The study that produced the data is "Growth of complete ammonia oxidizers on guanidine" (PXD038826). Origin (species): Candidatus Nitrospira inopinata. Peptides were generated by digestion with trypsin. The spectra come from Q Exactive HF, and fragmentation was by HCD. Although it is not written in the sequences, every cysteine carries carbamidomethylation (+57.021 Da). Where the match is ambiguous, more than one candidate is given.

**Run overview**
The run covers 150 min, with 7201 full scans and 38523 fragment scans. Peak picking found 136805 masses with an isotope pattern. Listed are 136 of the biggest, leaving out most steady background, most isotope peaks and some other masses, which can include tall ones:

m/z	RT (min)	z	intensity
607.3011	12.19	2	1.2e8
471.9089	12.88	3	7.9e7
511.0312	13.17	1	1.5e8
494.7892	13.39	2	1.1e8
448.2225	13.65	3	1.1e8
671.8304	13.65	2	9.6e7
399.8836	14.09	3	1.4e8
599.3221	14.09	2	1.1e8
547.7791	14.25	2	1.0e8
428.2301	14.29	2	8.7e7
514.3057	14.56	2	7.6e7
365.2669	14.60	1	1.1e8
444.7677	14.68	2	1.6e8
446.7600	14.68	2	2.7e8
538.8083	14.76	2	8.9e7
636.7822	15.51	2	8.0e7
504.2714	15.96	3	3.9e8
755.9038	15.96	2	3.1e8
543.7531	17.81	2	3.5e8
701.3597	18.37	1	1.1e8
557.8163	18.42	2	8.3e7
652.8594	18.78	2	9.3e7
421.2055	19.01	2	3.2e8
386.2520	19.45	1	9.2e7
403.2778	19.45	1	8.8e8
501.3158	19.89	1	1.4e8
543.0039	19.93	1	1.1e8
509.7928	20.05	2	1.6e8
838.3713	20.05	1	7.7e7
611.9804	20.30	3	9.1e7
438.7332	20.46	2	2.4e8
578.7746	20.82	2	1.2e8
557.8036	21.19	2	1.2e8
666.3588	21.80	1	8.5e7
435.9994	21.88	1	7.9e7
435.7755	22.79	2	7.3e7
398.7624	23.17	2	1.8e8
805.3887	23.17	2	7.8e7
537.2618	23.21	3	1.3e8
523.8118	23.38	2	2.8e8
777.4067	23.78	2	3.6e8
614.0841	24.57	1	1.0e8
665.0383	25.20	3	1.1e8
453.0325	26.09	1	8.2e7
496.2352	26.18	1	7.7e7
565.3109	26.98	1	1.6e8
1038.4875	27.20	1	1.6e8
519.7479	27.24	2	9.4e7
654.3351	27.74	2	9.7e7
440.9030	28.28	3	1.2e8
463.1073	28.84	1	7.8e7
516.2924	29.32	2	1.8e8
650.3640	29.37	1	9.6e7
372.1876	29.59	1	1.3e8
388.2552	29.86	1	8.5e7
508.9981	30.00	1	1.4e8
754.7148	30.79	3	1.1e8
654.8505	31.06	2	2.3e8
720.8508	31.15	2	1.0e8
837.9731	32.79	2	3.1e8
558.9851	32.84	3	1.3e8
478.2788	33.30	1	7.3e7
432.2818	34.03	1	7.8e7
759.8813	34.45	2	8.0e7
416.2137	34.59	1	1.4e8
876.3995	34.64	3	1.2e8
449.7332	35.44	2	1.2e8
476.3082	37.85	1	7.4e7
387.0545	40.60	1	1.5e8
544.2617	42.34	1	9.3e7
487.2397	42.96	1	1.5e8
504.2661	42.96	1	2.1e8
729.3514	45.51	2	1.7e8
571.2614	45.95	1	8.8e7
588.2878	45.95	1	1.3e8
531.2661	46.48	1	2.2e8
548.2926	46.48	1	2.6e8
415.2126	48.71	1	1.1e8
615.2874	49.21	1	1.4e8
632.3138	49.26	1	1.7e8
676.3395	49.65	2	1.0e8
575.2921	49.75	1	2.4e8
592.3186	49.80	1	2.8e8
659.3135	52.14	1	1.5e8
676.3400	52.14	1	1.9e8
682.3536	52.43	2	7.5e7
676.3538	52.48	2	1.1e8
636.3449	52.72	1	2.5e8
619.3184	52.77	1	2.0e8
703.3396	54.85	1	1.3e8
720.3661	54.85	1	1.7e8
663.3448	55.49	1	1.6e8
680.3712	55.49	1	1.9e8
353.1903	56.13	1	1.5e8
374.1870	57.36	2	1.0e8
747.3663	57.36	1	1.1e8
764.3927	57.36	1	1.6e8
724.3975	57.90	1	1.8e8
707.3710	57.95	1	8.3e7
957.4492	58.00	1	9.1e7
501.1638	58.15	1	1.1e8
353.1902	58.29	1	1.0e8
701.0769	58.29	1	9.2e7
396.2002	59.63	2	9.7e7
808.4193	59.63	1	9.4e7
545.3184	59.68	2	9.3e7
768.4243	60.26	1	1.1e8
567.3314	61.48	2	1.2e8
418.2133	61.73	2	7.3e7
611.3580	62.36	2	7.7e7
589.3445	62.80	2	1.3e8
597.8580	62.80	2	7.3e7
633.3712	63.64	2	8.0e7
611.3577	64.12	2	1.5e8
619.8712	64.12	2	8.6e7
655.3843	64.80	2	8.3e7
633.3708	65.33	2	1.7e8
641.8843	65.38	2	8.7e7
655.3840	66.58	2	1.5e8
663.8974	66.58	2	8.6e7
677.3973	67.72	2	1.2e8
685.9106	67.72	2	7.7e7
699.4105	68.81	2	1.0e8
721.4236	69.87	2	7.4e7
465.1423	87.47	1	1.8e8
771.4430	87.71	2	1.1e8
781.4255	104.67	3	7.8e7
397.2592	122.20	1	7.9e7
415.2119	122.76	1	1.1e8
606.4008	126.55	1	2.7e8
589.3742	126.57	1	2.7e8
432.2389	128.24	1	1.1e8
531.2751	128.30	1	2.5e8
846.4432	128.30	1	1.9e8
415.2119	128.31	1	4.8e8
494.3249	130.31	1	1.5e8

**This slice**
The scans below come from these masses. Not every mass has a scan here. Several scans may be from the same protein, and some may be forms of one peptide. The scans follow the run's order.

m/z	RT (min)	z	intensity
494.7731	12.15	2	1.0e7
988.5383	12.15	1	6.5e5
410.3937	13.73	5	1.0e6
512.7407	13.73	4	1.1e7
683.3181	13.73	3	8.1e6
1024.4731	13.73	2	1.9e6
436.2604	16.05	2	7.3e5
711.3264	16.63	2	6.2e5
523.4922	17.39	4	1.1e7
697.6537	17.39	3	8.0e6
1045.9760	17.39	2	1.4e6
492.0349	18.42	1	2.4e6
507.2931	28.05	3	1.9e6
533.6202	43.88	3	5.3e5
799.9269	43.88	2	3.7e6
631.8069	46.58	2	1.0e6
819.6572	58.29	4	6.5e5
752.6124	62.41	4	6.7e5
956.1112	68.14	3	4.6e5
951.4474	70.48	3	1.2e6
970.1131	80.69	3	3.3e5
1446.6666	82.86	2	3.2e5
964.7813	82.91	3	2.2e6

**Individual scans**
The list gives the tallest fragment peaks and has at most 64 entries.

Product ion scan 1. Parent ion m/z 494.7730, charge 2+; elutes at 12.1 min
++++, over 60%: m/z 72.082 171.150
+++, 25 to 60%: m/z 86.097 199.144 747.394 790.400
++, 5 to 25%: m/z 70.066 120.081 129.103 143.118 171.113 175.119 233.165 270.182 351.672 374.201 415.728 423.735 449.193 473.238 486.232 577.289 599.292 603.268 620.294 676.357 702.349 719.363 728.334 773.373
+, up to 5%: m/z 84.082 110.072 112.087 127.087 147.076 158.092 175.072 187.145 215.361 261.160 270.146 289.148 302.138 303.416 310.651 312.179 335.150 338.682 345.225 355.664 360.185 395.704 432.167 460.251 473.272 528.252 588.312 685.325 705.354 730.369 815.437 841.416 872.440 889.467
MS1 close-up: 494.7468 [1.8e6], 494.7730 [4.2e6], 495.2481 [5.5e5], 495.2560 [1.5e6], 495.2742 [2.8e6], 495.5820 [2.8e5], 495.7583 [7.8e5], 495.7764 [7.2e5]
Peak assignments: imm(V) at 72.082, imm(R-NH3) at 112.087, internal VA-CO at 143.118, y_1-NH3 at 158.092, internal VA at 171.113, a_2 at 171.150, y_1 at 175.119, b_2 at 199.144, b_3 at 270.182, y_4-NH3^2 at 302.138, y_4^2 at 310.651, y_2 at 335.150, y_5-NH3^2 at 351.672, y_5^2 at 360.185, y_6^2 at 395.704, y_3-NH3 at 432.167, y_3 at 449.193, y_4-NH3 at 603.268, y_4 at 620.294, y_5 at 719.363, y_6-NH3 at 773.373, y_6 at 790.400, y_7-NH3 at 872.440, y_7 at 889.467
Likeliest peptide: VVAVK[Carbamyl]NCR
ID confidence: good

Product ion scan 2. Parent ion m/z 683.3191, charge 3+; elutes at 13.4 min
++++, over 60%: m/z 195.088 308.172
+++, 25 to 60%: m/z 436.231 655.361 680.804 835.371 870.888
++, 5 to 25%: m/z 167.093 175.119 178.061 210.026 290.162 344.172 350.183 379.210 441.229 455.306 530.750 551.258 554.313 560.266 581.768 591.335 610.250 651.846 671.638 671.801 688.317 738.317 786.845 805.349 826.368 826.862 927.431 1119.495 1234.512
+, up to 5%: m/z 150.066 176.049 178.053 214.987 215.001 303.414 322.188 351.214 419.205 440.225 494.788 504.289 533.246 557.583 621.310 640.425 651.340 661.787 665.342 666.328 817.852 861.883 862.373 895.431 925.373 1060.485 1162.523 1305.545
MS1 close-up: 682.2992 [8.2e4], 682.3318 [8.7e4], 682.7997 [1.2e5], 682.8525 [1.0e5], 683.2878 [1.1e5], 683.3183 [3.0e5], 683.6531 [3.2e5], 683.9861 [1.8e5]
Peak assignments: a_2 at 167.093, y_1 at 175.119, b_2 at 195.088, b_3-H2O at 290.162, b_3 at 308.172, y_2 at 322.188, a_4 at 351.214, b_4 at 379.210, y_3-NH3 at 419.205, y_3 at 436.231, y_8^2 at 530.750, y_4-H2O at 533.246, y_4 at 551.258, internal PPDGQD at 610.250, y_5 at 688.317, y_12^2 at 738.317, y_13^2 at 786.845, y_14-H2O^2 at 826.368, y_14-NH3^2 at 826.862, y_14^2 at 835.371, y_15-H2O^2 at 861.883, y_15-NH3^2 at 862.373, y_15^2 at 870.888, y_16^2 at 927.431, y_8 at 1060.485
Likeliest peptide: GHLAPPDGQDSERHDNFR
ID confidence: firm

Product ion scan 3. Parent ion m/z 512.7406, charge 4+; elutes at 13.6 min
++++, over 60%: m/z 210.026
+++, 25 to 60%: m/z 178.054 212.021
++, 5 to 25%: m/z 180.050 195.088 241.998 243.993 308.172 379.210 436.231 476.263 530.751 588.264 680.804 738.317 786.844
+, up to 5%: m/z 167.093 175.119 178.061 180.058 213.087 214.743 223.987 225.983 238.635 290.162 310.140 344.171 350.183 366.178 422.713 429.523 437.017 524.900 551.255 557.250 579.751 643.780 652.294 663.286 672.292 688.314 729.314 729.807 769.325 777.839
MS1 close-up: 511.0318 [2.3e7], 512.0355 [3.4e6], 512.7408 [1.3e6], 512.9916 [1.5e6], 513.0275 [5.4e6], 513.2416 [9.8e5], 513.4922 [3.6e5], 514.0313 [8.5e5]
The same neutral mass as scan 2, at another charge and at about the same time. Shared peaks include scan 2's b_4, y_1, y_3, y_4, y_5, y_8^2, y_12^2 and y_13^2.
Peak assignments: a_2 at 167.093, y_1 at 175.119, b_2 at 195.088, b_5^2 at 238.635, b_3-H2O at 290.162, b_3 at 308.172, internal PPD at 310.140, b_4 at 379.210, y_6^2 at 422.713, y_3 at 436.231, b_5 at 476.263, y_13^3 at 524.900, y_8^2 at 530.751, y_4 at 551.255, y_14^3 at 557.250, y_9-NH3^2 at 579.751, y_9^2 at 588.264, y_10-NH3^2 at 643.780, y_10^2 at 652.294, y_5 at 688.314, y_12-H2O^2 at 729.314, y_12-NH3^2 at 729.807, y_12^2 at 738.317, y_13-H2O^2 at 777.839, y_13^2 at 786.844
Likeliest peptide: GHLAPPDGQDSERHDNFR
ID confidence: firm

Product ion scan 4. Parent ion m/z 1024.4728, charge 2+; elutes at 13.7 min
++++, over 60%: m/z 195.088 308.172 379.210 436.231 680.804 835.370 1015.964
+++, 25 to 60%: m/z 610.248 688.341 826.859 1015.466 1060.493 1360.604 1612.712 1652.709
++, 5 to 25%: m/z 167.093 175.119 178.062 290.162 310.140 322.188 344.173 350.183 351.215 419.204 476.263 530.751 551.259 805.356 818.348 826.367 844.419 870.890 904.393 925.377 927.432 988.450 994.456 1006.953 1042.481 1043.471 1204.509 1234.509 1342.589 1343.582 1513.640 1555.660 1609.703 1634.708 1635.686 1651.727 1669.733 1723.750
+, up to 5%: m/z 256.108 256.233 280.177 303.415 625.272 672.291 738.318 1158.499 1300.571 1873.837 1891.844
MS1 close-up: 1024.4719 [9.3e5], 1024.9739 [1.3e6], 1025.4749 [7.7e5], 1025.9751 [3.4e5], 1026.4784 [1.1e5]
Same neutral mass as scan 3, in a different charge state and at about the same time. Recurring here: scan 3's b_2, b_3, b_4, b_5, y_1, y_3, y_4 and y_12^2.
Peak assignments: a_2 at 167.093, y_1 at 175.119, b_2 at 195.088, a_3 at 280.177, b_3-H2O at 290.162, b_3 at 308.172, internal PPD at 310.140, y_2 at 322.188, a_4 at 351.215, b_4 at 379.210, y_3-NH3 at 419.204, y_3 at 436.231, b_5 at 476.263, y_4 at 551.259, internal PPDGQD at 610.248, b_7 at 688.341, y_12^2 at 738.318, y_14-H2O^2 at 826.367, y_14-NH3^2 at 826.859, y_14^2 at 835.370, y_6 at 844.419, y_15^2 at 870.890, y_16^2 at 927.432, b_10 at 988.450, prec-H2O^2 at 1015.466, prec-NH3^2 at 1015.964, y_8-H2O at 1042.481, y_8-NH3 at 1043.471, y_8 at 1060.493, y_9-NH3 at 1158.499, y_13-NH3 at 1555.660, b_15 at 1612.712, y_14-H2O at 1651.727, y_14-NH3 at 1652.709, y_14 at 1669.733, y_15-NH3 at 1723.750, b_17 at 1873.837
Likeliest peptide: GHLAPPDGQDSERHDNFR
ID confidence: firm

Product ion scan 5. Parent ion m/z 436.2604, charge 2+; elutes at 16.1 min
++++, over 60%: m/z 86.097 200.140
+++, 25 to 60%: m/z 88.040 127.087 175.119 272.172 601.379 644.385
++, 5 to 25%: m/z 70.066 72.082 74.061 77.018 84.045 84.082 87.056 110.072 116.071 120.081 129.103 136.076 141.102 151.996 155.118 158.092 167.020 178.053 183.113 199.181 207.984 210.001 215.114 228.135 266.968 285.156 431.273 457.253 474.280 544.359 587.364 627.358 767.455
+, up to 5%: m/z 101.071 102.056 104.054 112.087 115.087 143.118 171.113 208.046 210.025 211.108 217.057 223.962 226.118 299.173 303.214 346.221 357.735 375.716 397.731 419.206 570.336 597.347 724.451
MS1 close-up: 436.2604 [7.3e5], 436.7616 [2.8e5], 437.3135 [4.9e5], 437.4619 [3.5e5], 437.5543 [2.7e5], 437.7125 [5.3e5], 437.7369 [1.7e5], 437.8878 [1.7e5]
Peak assignments: imm(Q-NH3) at 84.045, imm(L/I) at 86.097, a_1 at 87.056, imm(Q) at 101.071, imm(R-NH3) at 112.087, internal LG-CO at 143.118, y_1-NH3 at 158.092, internal LG at 171.113, y_1 at 175.119, a_2 at 200.140, b_2-NH3 at 211.108, b_2 at 228.135, b_3 at 285.156, internal GLQ at 299.173, y_2 at 346.221, y_3-NH3 at 457.253, y_3 at 474.280, y_4-NH3 at 570.336, y_4 at 587.364, y_5-NH3 at 627.358, y_5 at 644.385
Likeliest peptide: NLGLQK[Carbamyl]R
ID confidence: good

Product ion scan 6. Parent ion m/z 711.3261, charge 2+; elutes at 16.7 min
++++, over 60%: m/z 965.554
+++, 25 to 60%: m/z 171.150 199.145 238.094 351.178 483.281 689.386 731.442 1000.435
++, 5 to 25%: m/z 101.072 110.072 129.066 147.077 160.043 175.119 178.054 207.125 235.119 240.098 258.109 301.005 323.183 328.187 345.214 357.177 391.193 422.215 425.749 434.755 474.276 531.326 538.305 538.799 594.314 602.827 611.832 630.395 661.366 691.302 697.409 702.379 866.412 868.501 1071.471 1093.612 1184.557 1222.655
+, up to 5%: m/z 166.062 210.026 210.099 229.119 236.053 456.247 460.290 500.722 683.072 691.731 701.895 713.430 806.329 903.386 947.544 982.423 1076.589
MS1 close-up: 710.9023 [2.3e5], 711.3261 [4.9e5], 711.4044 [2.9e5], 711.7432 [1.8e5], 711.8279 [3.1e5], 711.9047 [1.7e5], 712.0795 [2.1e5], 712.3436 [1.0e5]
Peak assignments: imm(Q) at 101.072, imm(H) at 110.072, y_1 at 175.119, a_2 at 210.099, b_2 at 238.094, a_3 at 323.183, b_3 at 351.178, b_7-H2O^2 at 357.177, y_3 at 391.193, b_4 at 422.215, y_9^2 at 500.722, y_6 at 691.302, y_7 at 806.329, y_8 at 903.386, y_9-H2O at 982.423, y_9 at 1000.435, y_10 at 1071.471, y_11 at 1184.557
Likeliest peptide: [Carbamyl]-GHLAPPDGQDSER
ID confidence: good

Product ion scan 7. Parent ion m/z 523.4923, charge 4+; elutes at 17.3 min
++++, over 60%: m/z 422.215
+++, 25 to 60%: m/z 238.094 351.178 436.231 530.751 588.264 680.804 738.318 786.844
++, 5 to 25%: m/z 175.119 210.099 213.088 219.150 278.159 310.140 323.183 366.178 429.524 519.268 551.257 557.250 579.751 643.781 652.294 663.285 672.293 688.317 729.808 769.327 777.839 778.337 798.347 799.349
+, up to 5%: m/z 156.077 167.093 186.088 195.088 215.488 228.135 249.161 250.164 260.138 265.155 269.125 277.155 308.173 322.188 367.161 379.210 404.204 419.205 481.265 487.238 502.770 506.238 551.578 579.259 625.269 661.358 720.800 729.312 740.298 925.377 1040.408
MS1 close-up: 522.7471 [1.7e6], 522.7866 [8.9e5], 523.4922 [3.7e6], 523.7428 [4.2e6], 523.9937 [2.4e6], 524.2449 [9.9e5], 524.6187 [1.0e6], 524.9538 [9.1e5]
Compared with scan 2, the neutral mass is about 43.00 Da heavier. Shared peaks include scan 2's y_1, y_2, y_3, y_4, y_5, y_8^2, y_12^2 and y_13^2. Shifted by that mass: scan 2's b_2 to 238.094, b_3 to 351.178, b_4 to 422.215.
Peak assignments: y_1 at 175.119, internal GQ at 186.088, a_2 at 210.099, internal PD at 213.088, b_2 at 238.094, b_5^2 at 260.138, internal PPD at 310.140, y_2 at 322.188, a_3 at 323.183, b_3 at 351.178, b_7^2 at 366.178, internal PPDG at 367.161, b_4-H2O at 404.204, y_3-NH3 at 419.205, b_4 at 422.215, y_3 at 436.231, y_7^2 at 487.238, b_5 at 519.268, y_8^2 at 530.751, y_4 at 551.257, y_14^3 at 557.250, y_9-H2O^2 at 579.259, y_9-NH3^2 at 579.751, y_9^2 at 588.264, y_10-NH3^2 at 643.781, y_10^2 at 652.294, y_11-NH3^2 at 672.293, y_11^2 at 680.804, y_5 at 688.317, y_12-H2O^2 at 729.312, y_12-NH3^2 at 729.808, y_12^2 at 738.318, y_13-H2O^2 at 777.839, y_13-NH3^2 at 778.337, y_13^2 at 786.844
Likeliest peptide: [Carbamyl]-GHLAPPDGQDSERHDNFR
ID confidence: good

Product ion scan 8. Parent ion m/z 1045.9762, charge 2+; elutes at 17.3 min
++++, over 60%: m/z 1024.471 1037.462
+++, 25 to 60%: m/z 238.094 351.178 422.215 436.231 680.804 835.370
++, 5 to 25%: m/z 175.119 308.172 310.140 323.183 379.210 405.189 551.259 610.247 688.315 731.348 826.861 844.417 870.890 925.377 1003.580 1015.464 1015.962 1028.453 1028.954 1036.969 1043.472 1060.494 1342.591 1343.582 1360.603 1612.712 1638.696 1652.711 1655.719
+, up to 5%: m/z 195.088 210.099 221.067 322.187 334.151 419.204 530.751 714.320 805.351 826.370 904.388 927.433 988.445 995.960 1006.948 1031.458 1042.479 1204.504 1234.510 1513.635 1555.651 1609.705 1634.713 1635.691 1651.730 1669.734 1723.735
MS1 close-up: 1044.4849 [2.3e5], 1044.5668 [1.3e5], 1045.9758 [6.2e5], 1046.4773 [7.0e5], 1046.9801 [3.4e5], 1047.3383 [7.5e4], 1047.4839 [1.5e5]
The same neutral mass as scan 7, at another charge and at about the same time. Recurring here: that scan's b_3, b_4, y_1, y_2, y_3, y_4, y_5 and y_11^2.
Peak assignments: y_1 at 175.119, a_2 at 210.099, b_2 at 238.094, internal PPD at 310.140, y_2 at 322.187, a_3 at 323.183, b_3 at 351.178, y_3-NH3 at 419.204, b_4 at 422.215, y_3 at 436.231, y_4 at 551.259, internal PPDGQD at 610.247, y_11^2 at 680.804, y_5 at 688.315, b_7 at 731.348, y_14-H2O^2 at 826.370, y_14-NH3^2 at 826.861, y_14^2 at 835.370, y_6 at 844.417, y_15^2 at 870.890, y_16^2 at 927.433, y_17^2 at 995.960, b_10 at 1031.458, prec-H2O^2 at 1036.969, prec-NH3^2 at 1037.462, y_8-H2O at 1042.479, y_8-NH3 at 1043.472, y_8 at 1060.494, y_11-H2O at 1342.591, y_11-NH3 at 1343.582, y_11 at 1360.603, y_13-NH3 at 1555.651, b_15-NH3 at 1638.696, y_14-H2O at 1651.730, y_14-NH3 at 1652.711, b_15 at 1655.719, y_14 at 1669.734, y_15-NH3 at 1723.735
Likeliest peptide: [Carbamyl]-GHLAPPDGQDSERHDNFR
ID confidence: good

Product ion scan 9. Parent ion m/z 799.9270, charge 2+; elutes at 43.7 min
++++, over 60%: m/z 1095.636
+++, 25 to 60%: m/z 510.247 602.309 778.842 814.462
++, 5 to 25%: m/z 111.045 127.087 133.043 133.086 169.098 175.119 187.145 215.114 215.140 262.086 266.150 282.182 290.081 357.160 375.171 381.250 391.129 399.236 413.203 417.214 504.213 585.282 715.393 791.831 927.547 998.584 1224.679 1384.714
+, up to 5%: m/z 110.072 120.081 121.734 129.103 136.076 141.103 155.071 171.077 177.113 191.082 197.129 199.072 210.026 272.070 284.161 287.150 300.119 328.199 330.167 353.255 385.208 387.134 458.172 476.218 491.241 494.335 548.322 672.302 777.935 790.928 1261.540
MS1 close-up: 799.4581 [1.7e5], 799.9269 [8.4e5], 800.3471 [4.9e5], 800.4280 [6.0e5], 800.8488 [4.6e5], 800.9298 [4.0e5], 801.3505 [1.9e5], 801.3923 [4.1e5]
Peak assignments: imm(C(cam)) at 133.043, internal PA-CO at 141.103, internal PA at 169.098, y_1 at 175.119, a_2 at 187.145, b_2-H2O at 197.129, b_2 at 215.140, internal TC at 262.086, internal CE-H2O at 272.070, internal PAI at 282.182, internal CE at 290.081, b_3-H2O at 357.160, b_3 at 375.171, internal PAIV at 381.250, internal CEP at 387.134, internal TCE at 391.129, internal CEPA at 458.172, a_4 at 476.218, internal PAIVL at 494.335, b_4 at 504.213, y_10^2 at 548.322, y_5-NH3 at 585.282, y_5 at 602.309, b_6 at 672.302, y_6 at 715.393, y_7 at 814.462, y_8 at 927.547, y_9 at 998.584, y_10 at 1095.636, y_11 at 1224.679, y_12 at 1384.714
Likeliest peptide: LTCEPAIVLPMAQR
ID confidence: firm

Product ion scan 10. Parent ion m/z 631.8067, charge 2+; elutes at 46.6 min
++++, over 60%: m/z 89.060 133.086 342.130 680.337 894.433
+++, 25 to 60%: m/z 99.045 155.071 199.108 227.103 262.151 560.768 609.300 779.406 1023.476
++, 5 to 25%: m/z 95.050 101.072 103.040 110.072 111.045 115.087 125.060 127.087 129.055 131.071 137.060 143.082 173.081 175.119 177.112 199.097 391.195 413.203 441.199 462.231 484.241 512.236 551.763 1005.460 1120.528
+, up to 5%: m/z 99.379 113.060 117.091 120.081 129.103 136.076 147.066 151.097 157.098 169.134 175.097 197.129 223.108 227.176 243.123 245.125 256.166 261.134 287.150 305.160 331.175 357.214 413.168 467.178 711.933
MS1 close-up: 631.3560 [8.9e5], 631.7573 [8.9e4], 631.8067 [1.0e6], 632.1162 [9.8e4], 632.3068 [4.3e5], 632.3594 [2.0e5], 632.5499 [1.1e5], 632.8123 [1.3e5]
Peak assignments: a_1 at 115.087, imm(F) at 120.081, b_1 at 143.082, y_1 at 175.119, internal PE-CO at 199.108, internal PE at 227.103, y_2-NH3 at 245.125, y_2 at 262.151, internal PED at 342.130, y_3 at 391.195, internal PEDV at 441.199, y_4 at 462.231, y_9^2 at 512.236, y_10-H2O^2 at 551.763, y_10^2 at 560.768, y_5 at 609.300, y_6 at 680.337, y_7 at 779.406, y_8 at 894.433, y_9-H2O at 1005.460, y_9 at 1023.476, y_10 at 1120.528
Likeliest peptide: [Carbamyl]-VPEDVAFAESR
ID confidence: fair

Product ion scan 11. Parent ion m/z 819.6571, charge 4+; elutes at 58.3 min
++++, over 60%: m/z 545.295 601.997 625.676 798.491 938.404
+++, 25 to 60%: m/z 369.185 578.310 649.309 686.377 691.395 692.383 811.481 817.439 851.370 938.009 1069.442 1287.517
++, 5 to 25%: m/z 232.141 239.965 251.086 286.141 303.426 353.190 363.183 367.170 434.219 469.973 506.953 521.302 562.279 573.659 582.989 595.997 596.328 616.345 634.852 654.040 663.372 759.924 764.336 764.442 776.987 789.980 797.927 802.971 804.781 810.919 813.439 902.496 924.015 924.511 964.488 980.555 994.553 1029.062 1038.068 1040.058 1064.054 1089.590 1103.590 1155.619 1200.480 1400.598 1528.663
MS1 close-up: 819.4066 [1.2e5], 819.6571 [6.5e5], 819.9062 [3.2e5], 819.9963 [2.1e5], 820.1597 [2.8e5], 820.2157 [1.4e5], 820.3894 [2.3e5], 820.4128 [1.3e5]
Peak assignments: y_2 at 232.141, internal DLG at 286.141, y_3 at 363.183, y_4 at 434.219, b_13^3 at 506.953, b_14^3 at 545.295, y_5 at 562.279, b_10^2 at 578.310, b_15^3 at 582.989, b_16^3 at 601.997, b_17^3 at 625.676, b_11^2 at 634.852, y_6 at 649.309, b_18^3 at 663.372, b_12^2 at 691.395, b_19^3 at 692.383, b_13^2 at 759.924, y_7 at 764.336, b_14^2 at 817.439, y_8 at 851.370, b_16^2 at 902.496, b_17^2 at 938.009, y_9 at 938.404, b_18^2 at 994.553, b_19-H2O^2 at 1029.062, b_19^2 at 1038.068, y_10 at 1069.442, b_20^2 at 1103.590, b_10 at 1155.619, y_11 at 1200.480, y_12 at 1287.517, y_13 at 1400.598, y_15 at 1528.663
Likeliest peptide: IRRETIAAEDILHDLGAISMMSSDSQAMGR selected as M+1
ID confidence: firm

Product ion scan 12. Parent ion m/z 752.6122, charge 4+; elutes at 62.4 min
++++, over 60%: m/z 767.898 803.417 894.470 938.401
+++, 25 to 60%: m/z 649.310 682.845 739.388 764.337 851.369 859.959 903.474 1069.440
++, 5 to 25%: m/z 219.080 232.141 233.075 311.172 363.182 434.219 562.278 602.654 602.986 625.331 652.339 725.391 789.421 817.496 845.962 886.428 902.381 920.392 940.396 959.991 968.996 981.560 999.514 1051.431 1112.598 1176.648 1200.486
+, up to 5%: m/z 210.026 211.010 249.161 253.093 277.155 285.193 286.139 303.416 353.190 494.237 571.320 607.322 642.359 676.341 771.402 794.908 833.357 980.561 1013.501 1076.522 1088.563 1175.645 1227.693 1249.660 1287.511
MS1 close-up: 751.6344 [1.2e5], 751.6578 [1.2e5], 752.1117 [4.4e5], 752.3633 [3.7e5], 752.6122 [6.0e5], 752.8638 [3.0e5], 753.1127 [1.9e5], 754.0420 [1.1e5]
Peak assignments: internal SM at 219.080, y_2 at 232.141, internal HD at 253.093, b_5-H2O^2 at 277.155, internal DLG at 286.139, y_3 at 363.182, y_4 at 434.219, y_5 at 562.278, b_5 at 571.320, b_17^3 at 602.654, b_17^3 M+1 at 602.986, b_11^2 at 625.331, b_6 at 642.359, y_6 at 649.310, b_12^2 at 682.845, b_13^2 at 739.388, y_7 at 764.337, b_14^2 at 767.898, b_7 at 771.402, b_15-NH3^2 at 794.908, b_15^2 at 803.417, y_8-H2O at 833.357, y_8 at 851.369, b_16^2 at 859.959, b_8 at 886.428, b_17-H2O^2 at 894.470, b_17^2 at 903.474, y_9-H2O at 920.392, y_9 at 938.401, b_18-H2O^2 at 959.991, b_18^2 at 968.996, b_9 at 999.514, y_10-H2O at 1051.431, y_10 at 1069.440, b_10 at 1112.598, y_11 at 1200.486, b_11 at 1249.660, y_12 at 1287.511
Likeliest peptide: RETIAAEDILHDLGAISMMSSDSQAMGR selected as M+2
ID confidence: firm

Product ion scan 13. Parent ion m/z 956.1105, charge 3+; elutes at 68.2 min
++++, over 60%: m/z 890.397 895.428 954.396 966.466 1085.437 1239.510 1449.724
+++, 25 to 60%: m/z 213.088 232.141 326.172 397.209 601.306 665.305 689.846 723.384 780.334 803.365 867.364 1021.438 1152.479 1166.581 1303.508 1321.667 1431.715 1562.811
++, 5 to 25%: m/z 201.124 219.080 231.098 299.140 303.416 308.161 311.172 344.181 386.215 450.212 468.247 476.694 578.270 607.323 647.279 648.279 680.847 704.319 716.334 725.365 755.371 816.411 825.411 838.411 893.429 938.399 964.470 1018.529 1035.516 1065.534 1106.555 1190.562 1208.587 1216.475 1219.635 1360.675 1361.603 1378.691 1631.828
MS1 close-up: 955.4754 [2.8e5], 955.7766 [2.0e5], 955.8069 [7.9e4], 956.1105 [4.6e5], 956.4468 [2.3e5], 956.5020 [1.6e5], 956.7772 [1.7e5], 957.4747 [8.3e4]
Peak assignments: internal IS at 201.124, b_2-H2O at 213.088, internal SM at 219.080, b_2 at 231.098, y_2 at 232.141, b_3-H2O at 326.172, b_3 at 344.181, y_4-CH4SO at 386.215, b_4-H2O at 397.209, y_4 at 450.212, b_5-H2O at 468.247, y_5 at 578.270, y_6-CH4SO at 601.306, y_6-NH3 at 648.279, y_6 at 665.305, b_13-H2O^2 at 680.847, b_13^2 at 689.846, y_7-CH4SO at 716.334, b_14^2 at 725.365, y_7 at 780.334, y_8-CH4SO at 803.365, b_16-H2O^2 at 816.411, y_8 at 867.364, y_9-CH4SO at 890.397, y_9 at 954.396, y_10-CH4SO at 1021.438, y_10 at 1085.437, y_11-CH4SO at 1152.479, b_11-H2O at 1190.562, b_11 at 1208.587, y_11 at 1216.475, y_12-CH4SO at 1239.510, y_12 at 1303.508, b_12 at 1321.667, b_13-H2O at 1360.675, b_13 at 1378.691, b_14-H2O at 1431.715, b_14 at 1449.724, b_15 at 1562.811, b_16-H2O at 1631.828
Likeliest peptide: ETIAAEDILHDLGAISMMSSDSQAM[Oxidation]GR selected as M+1
ID confidence: firm

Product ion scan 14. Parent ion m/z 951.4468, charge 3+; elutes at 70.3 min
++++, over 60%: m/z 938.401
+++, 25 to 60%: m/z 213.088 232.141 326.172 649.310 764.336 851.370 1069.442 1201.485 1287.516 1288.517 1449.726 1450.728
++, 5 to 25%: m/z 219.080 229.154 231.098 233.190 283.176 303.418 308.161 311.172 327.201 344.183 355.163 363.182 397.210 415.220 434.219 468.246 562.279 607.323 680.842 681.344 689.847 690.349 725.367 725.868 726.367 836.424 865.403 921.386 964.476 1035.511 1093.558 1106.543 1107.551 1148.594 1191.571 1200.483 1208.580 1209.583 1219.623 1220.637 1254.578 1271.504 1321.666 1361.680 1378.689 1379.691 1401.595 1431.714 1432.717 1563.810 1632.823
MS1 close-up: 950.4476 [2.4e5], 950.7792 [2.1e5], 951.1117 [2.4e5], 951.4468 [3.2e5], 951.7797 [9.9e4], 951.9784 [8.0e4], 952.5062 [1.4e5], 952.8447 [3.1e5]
Peak assignments: b_2-H2O at 213.088, internal SM at 219.080, b_2 at 231.098, y_2 at 232.141, b_3-H2O at 326.172, b_3 at 344.183, y_3 at 363.182, b_4-H2O at 397.210, b_4 at 415.220, y_4 at 434.219, b_5-H2O at 468.246, y_5 at 562.279, y_6 at 649.310, b_13-H2O^2 at 680.842, b_13-H2O^2 M+1 at 681.344, b_13^2 at 689.847, b_13^2 M+1 at 690.349, b_14^2 at 725.367, b_14^2 M+1 at 725.868, b_14^2 M+2 at 726.367, y_7 at 764.336, y_8 at 851.370, y_9 at 938.401, y_10 at 1069.442, b_10 at 1093.558, y_11 at 1200.483, y_11 M+1 at 1201.485, b_11 at 1208.580, b_11 M+1 at 1209.583, y_12 at 1287.516, y_12 M+1 at 1288.517, b_12 at 1321.666, b_13 at 1378.689, b_13 M+1 at 1379.691, b_14-H2O at 1431.714, b_14-H2O M+1 at 1432.717, b_14 at 1449.726, b_14 M+1 at 1450.728
Likeliest peptide: ETIAAEDILHDLGAISMMSSDSQAMGR selected as M+3
ID confidence: firm

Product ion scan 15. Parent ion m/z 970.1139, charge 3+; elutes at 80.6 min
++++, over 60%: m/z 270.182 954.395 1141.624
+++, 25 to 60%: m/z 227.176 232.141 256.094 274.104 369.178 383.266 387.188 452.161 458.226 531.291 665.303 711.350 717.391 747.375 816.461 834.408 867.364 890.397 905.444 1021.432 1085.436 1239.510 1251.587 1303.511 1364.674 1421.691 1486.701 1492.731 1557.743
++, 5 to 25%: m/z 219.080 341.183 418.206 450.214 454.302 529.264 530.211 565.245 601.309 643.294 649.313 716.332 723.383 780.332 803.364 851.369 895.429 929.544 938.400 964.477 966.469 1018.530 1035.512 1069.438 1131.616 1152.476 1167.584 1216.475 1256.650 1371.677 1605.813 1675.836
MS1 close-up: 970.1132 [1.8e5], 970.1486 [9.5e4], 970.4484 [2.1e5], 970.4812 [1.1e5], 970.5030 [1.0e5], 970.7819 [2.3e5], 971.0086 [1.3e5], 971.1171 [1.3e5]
Peak assignments: y_2 at 232.141, b_2-H2O at 256.094, b_2 at 274.104, b_3-H2O at 369.178, b_3 at 387.188, y_4 at 450.214, b_4 at 458.226, b_5 at 529.264, y_6-CH4SO at 601.309, y_6 at 665.303, b_13^2 at 711.350, y_7-CH4SO at 716.332, y_7 at 780.332, y_8-CH4SO at 803.364, y_8 at 867.364, y_9-CH4SO at 890.397, y_9 at 954.395, y_10-CH4SO at 1021.432, y_10 at 1085.436, y_11-CH4SO at 1152.476, y_11 at 1216.475, y_12-CH4SO at 1239.510, b_11 at 1251.587, y_12 at 1303.511, b_12 at 1364.674, b_13 at 1421.691, b_14 at 1492.731, b_15 at 1605.813
Likeliest peptide: [Carbamyl]-ETIAAEDILHDLGAISMMSSDSQAM[Oxidation]GR
ID confidence: good

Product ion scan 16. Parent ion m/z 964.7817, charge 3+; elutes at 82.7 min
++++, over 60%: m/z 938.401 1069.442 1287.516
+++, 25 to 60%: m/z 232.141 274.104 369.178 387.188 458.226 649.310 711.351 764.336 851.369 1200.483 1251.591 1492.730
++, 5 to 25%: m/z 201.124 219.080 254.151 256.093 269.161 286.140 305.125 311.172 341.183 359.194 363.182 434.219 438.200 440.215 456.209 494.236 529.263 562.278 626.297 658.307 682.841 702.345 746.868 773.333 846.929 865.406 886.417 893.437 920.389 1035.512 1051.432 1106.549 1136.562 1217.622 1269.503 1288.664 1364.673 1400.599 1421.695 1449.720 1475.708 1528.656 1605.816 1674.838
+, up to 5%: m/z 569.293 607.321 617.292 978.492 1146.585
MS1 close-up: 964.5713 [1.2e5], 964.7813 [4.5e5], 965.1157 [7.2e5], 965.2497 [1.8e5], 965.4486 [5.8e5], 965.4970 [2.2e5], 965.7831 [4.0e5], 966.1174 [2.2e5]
Relative to scan 15, the neutral mass is about 16.00 Da lighter. Shared peaks include scan 15's b_5, b_11, b_12, b_13, b_13^2, b_14, b_15 and y_2. Moved by the same mass: that scan's y_4 to 434.219, y_6 to 649.310, y_7 to 764.336, y_8 to 851.369, y_9 to 938.401.
Peak assignments: internal IS at 201.124, internal SM at 219.080, y_2 at 232.141, b_2-H2O at 256.093, b_2 at 274.104, internal DLG at 286.140, a_3 at 359.194, y_3 at 363.182, b_3-H2O at 369.178, b_3 at 387.188, y_4 at 434.219, b_4-H2O at 440.215, b_4 at 458.226, b_5 at 529.263, y_5 at 562.278, b_11-H2O^2 at 617.292, b_11^2 at 626.297, y_6 at 649.310, b_6 at 658.307, b_12^2 at 682.841, b_13-H2O^2 at 702.345, b_13^2 at 711.351, b_14^2 at 746.868, y_7 at 764.336, b_7 at 773.333, b_16^2 at 846.929, y_8 at 851.369, b_8 at 886.417, y_9-H2O at 920.389, y_9 at 938.401, y_10-H2O at 1051.432, y_10 at 1069.442, b_10 at 1136.562, y_11 at 1200.483, b_11 at 1251.591, y_12-H2O at 1269.503, y_12 at 1287.516, b_12 at 1364.673, y_13 at 1400.599, b_13 at 1421.695, b_14 at 1492.730, y_15 at 1528.656, b_15 at 1605.816, b_16-H2O at 1674.838
Likeliest peptide: [Carbamyl]-ETIAAEDILHDLGAISMMSSDSQAMGR
ID confidence: fair

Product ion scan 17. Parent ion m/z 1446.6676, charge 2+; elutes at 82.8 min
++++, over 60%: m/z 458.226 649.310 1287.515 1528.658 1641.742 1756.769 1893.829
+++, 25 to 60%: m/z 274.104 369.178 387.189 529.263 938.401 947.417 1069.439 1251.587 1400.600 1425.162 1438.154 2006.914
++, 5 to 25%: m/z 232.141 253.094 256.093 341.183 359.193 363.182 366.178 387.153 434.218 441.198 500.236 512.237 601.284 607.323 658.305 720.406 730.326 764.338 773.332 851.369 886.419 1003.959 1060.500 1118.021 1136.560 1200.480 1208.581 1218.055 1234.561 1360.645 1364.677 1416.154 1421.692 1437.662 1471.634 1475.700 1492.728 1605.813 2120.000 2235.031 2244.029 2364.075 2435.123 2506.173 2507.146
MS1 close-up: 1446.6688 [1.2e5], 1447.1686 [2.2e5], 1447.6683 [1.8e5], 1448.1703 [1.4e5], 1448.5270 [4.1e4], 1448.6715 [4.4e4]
Relative to scan 15, this peptide measures about 16.00 Da lighter. Shared peaks include scan 15's b_4, b_5, b_11, b_12, b_13, b_14, b_15 and y_2. Shifted by that mass: scan 15's y_4 to 434.218, y_6 to 649.310, y_7 to 764.338, y_8 to 851.369, y_9 to 938.401.
Peak assignments: y_2 at 232.141, internal HD at 253.094, b_2-H2O at 256.093, b_2 at 274.104, a_3 at 359.193, y_3 at 363.182, internal LHD at 366.178, b_3-H2O at 369.178, internal AAED at 387.153, b_3 at 387.189, y_4 at 434.218, b_4 at 458.226, b_5 at 529.263, y_6 at 649.310, b_6 at 658.305, y_7 at 764.338, b_7 at 773.332, y_8 at 851.369, b_8 at 886.419, y_9 at 938.401, y_18^2 at 947.417, y_19^2 at 1003.959, y_20^2 at 1060.500, y_10 at 1069.439, y_21^2 at 1118.021, b_10 at 1136.560, y_11 at 1200.480, y_23^2 at 1218.055, b_11 at 1251.587, y_12 at 1287.515, y_26^2 at 1360.645, b_12 at 1364.677, y_13 at 1400.600, b_13 at 1421.692, prec-H2O^2 at 1437.662, prec-NH3^2 at 1438.154, y_14 at 1471.634, b_14 at 1492.728, y_15 at 1528.658, b_15 at 1605.813, y_16 at 1641.742, y_17 at 1756.769, y_18 at 1893.829, y_19 at 2006.914, y_20 at 2120.000, y_21 at 2235.031, b_21 at 2244.029, y_22 at 2364.075, y_23 at 2435.123
Likeliest peptide: [Carbamyl]-ETIAAEDILHDLGAISMMSSDSQAMGR
ID confidence: good

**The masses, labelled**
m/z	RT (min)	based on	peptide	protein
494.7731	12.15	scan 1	VVAVK[Carbamyl]NCR	ureC
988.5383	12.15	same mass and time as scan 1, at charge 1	VVAVK[Carbamyl]NCR	ureC
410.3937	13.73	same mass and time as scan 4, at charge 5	GHLAPPDGQDSERHDNFR	ureC
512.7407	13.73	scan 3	GHLAPPDGQDSERHDNFR	ureC
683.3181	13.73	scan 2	GHLAPPDGQDSERHDNFR	ureC
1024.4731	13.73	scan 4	GHLAPPDGQDSERHDNFR	ureC
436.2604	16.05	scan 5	NLGLQK[Carbamyl]R	ureC
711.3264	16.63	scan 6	[Carbamyl]-GHLAPPDGQDSER	ureC
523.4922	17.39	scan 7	[Carbamyl]-GHLAPPDGQDSERHDNFR	ureC
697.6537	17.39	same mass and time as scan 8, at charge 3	[Carbamyl]-GHLAPPDGQDSERHDNFR	ureC
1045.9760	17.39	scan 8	[Carbamyl]-GHLAPPDGQDSERHDNFR	ureC
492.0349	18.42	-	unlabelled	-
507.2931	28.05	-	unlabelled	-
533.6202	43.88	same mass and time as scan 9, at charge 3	LTCEPAIVLPMAQR	ureC
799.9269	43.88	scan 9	LTCEPAIVLPMAQR	ureC
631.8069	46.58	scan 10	[Carbamyl]-VPEDVAFAESR (uncertain)	ureC, if the peptide is right
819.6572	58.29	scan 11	IRRETIAAEDILHDLGAISMMSSDSQAMGR selected as M+1	ureC
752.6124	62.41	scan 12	RETIAAEDILHDLGAISMMSSDSQAMGR selected as M+2	ureC
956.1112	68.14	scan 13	ETIAAEDILHDLGAISMMSSDSQAM[Oxidation]GR selected as M+1	ureC
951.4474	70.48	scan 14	ETIAAEDILHDLGAISMMSSDSQAMGR selected as M+3	ureC
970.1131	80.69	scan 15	[Carbamyl]-ETIAAEDILHDLGAISMMSSDSQAM[Oxidation]GR	ureC
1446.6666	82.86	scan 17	[Carbamyl]-ETIAAEDILHDLGAISMMSSDSQAMGR	ureC
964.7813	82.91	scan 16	[Carbamyl]-ETIAAEDILHDLGAISMMSSDSQAMGR (uncertain)	ureC, if the peptide is right

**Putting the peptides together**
- Scans 1, 2, 3, 4, 5, 6, 7, 8, 9, 11, 12, 13, 14, 15 and 17: 8 peptides of Urease subunit alpha (ureC, A0A0S4KV95, Candidatus Nitrospira). These scans cover residues 340-369, 389-406, 511-525 and 557-570 of its 574 residues. Scans 10 and 16 may belong here too.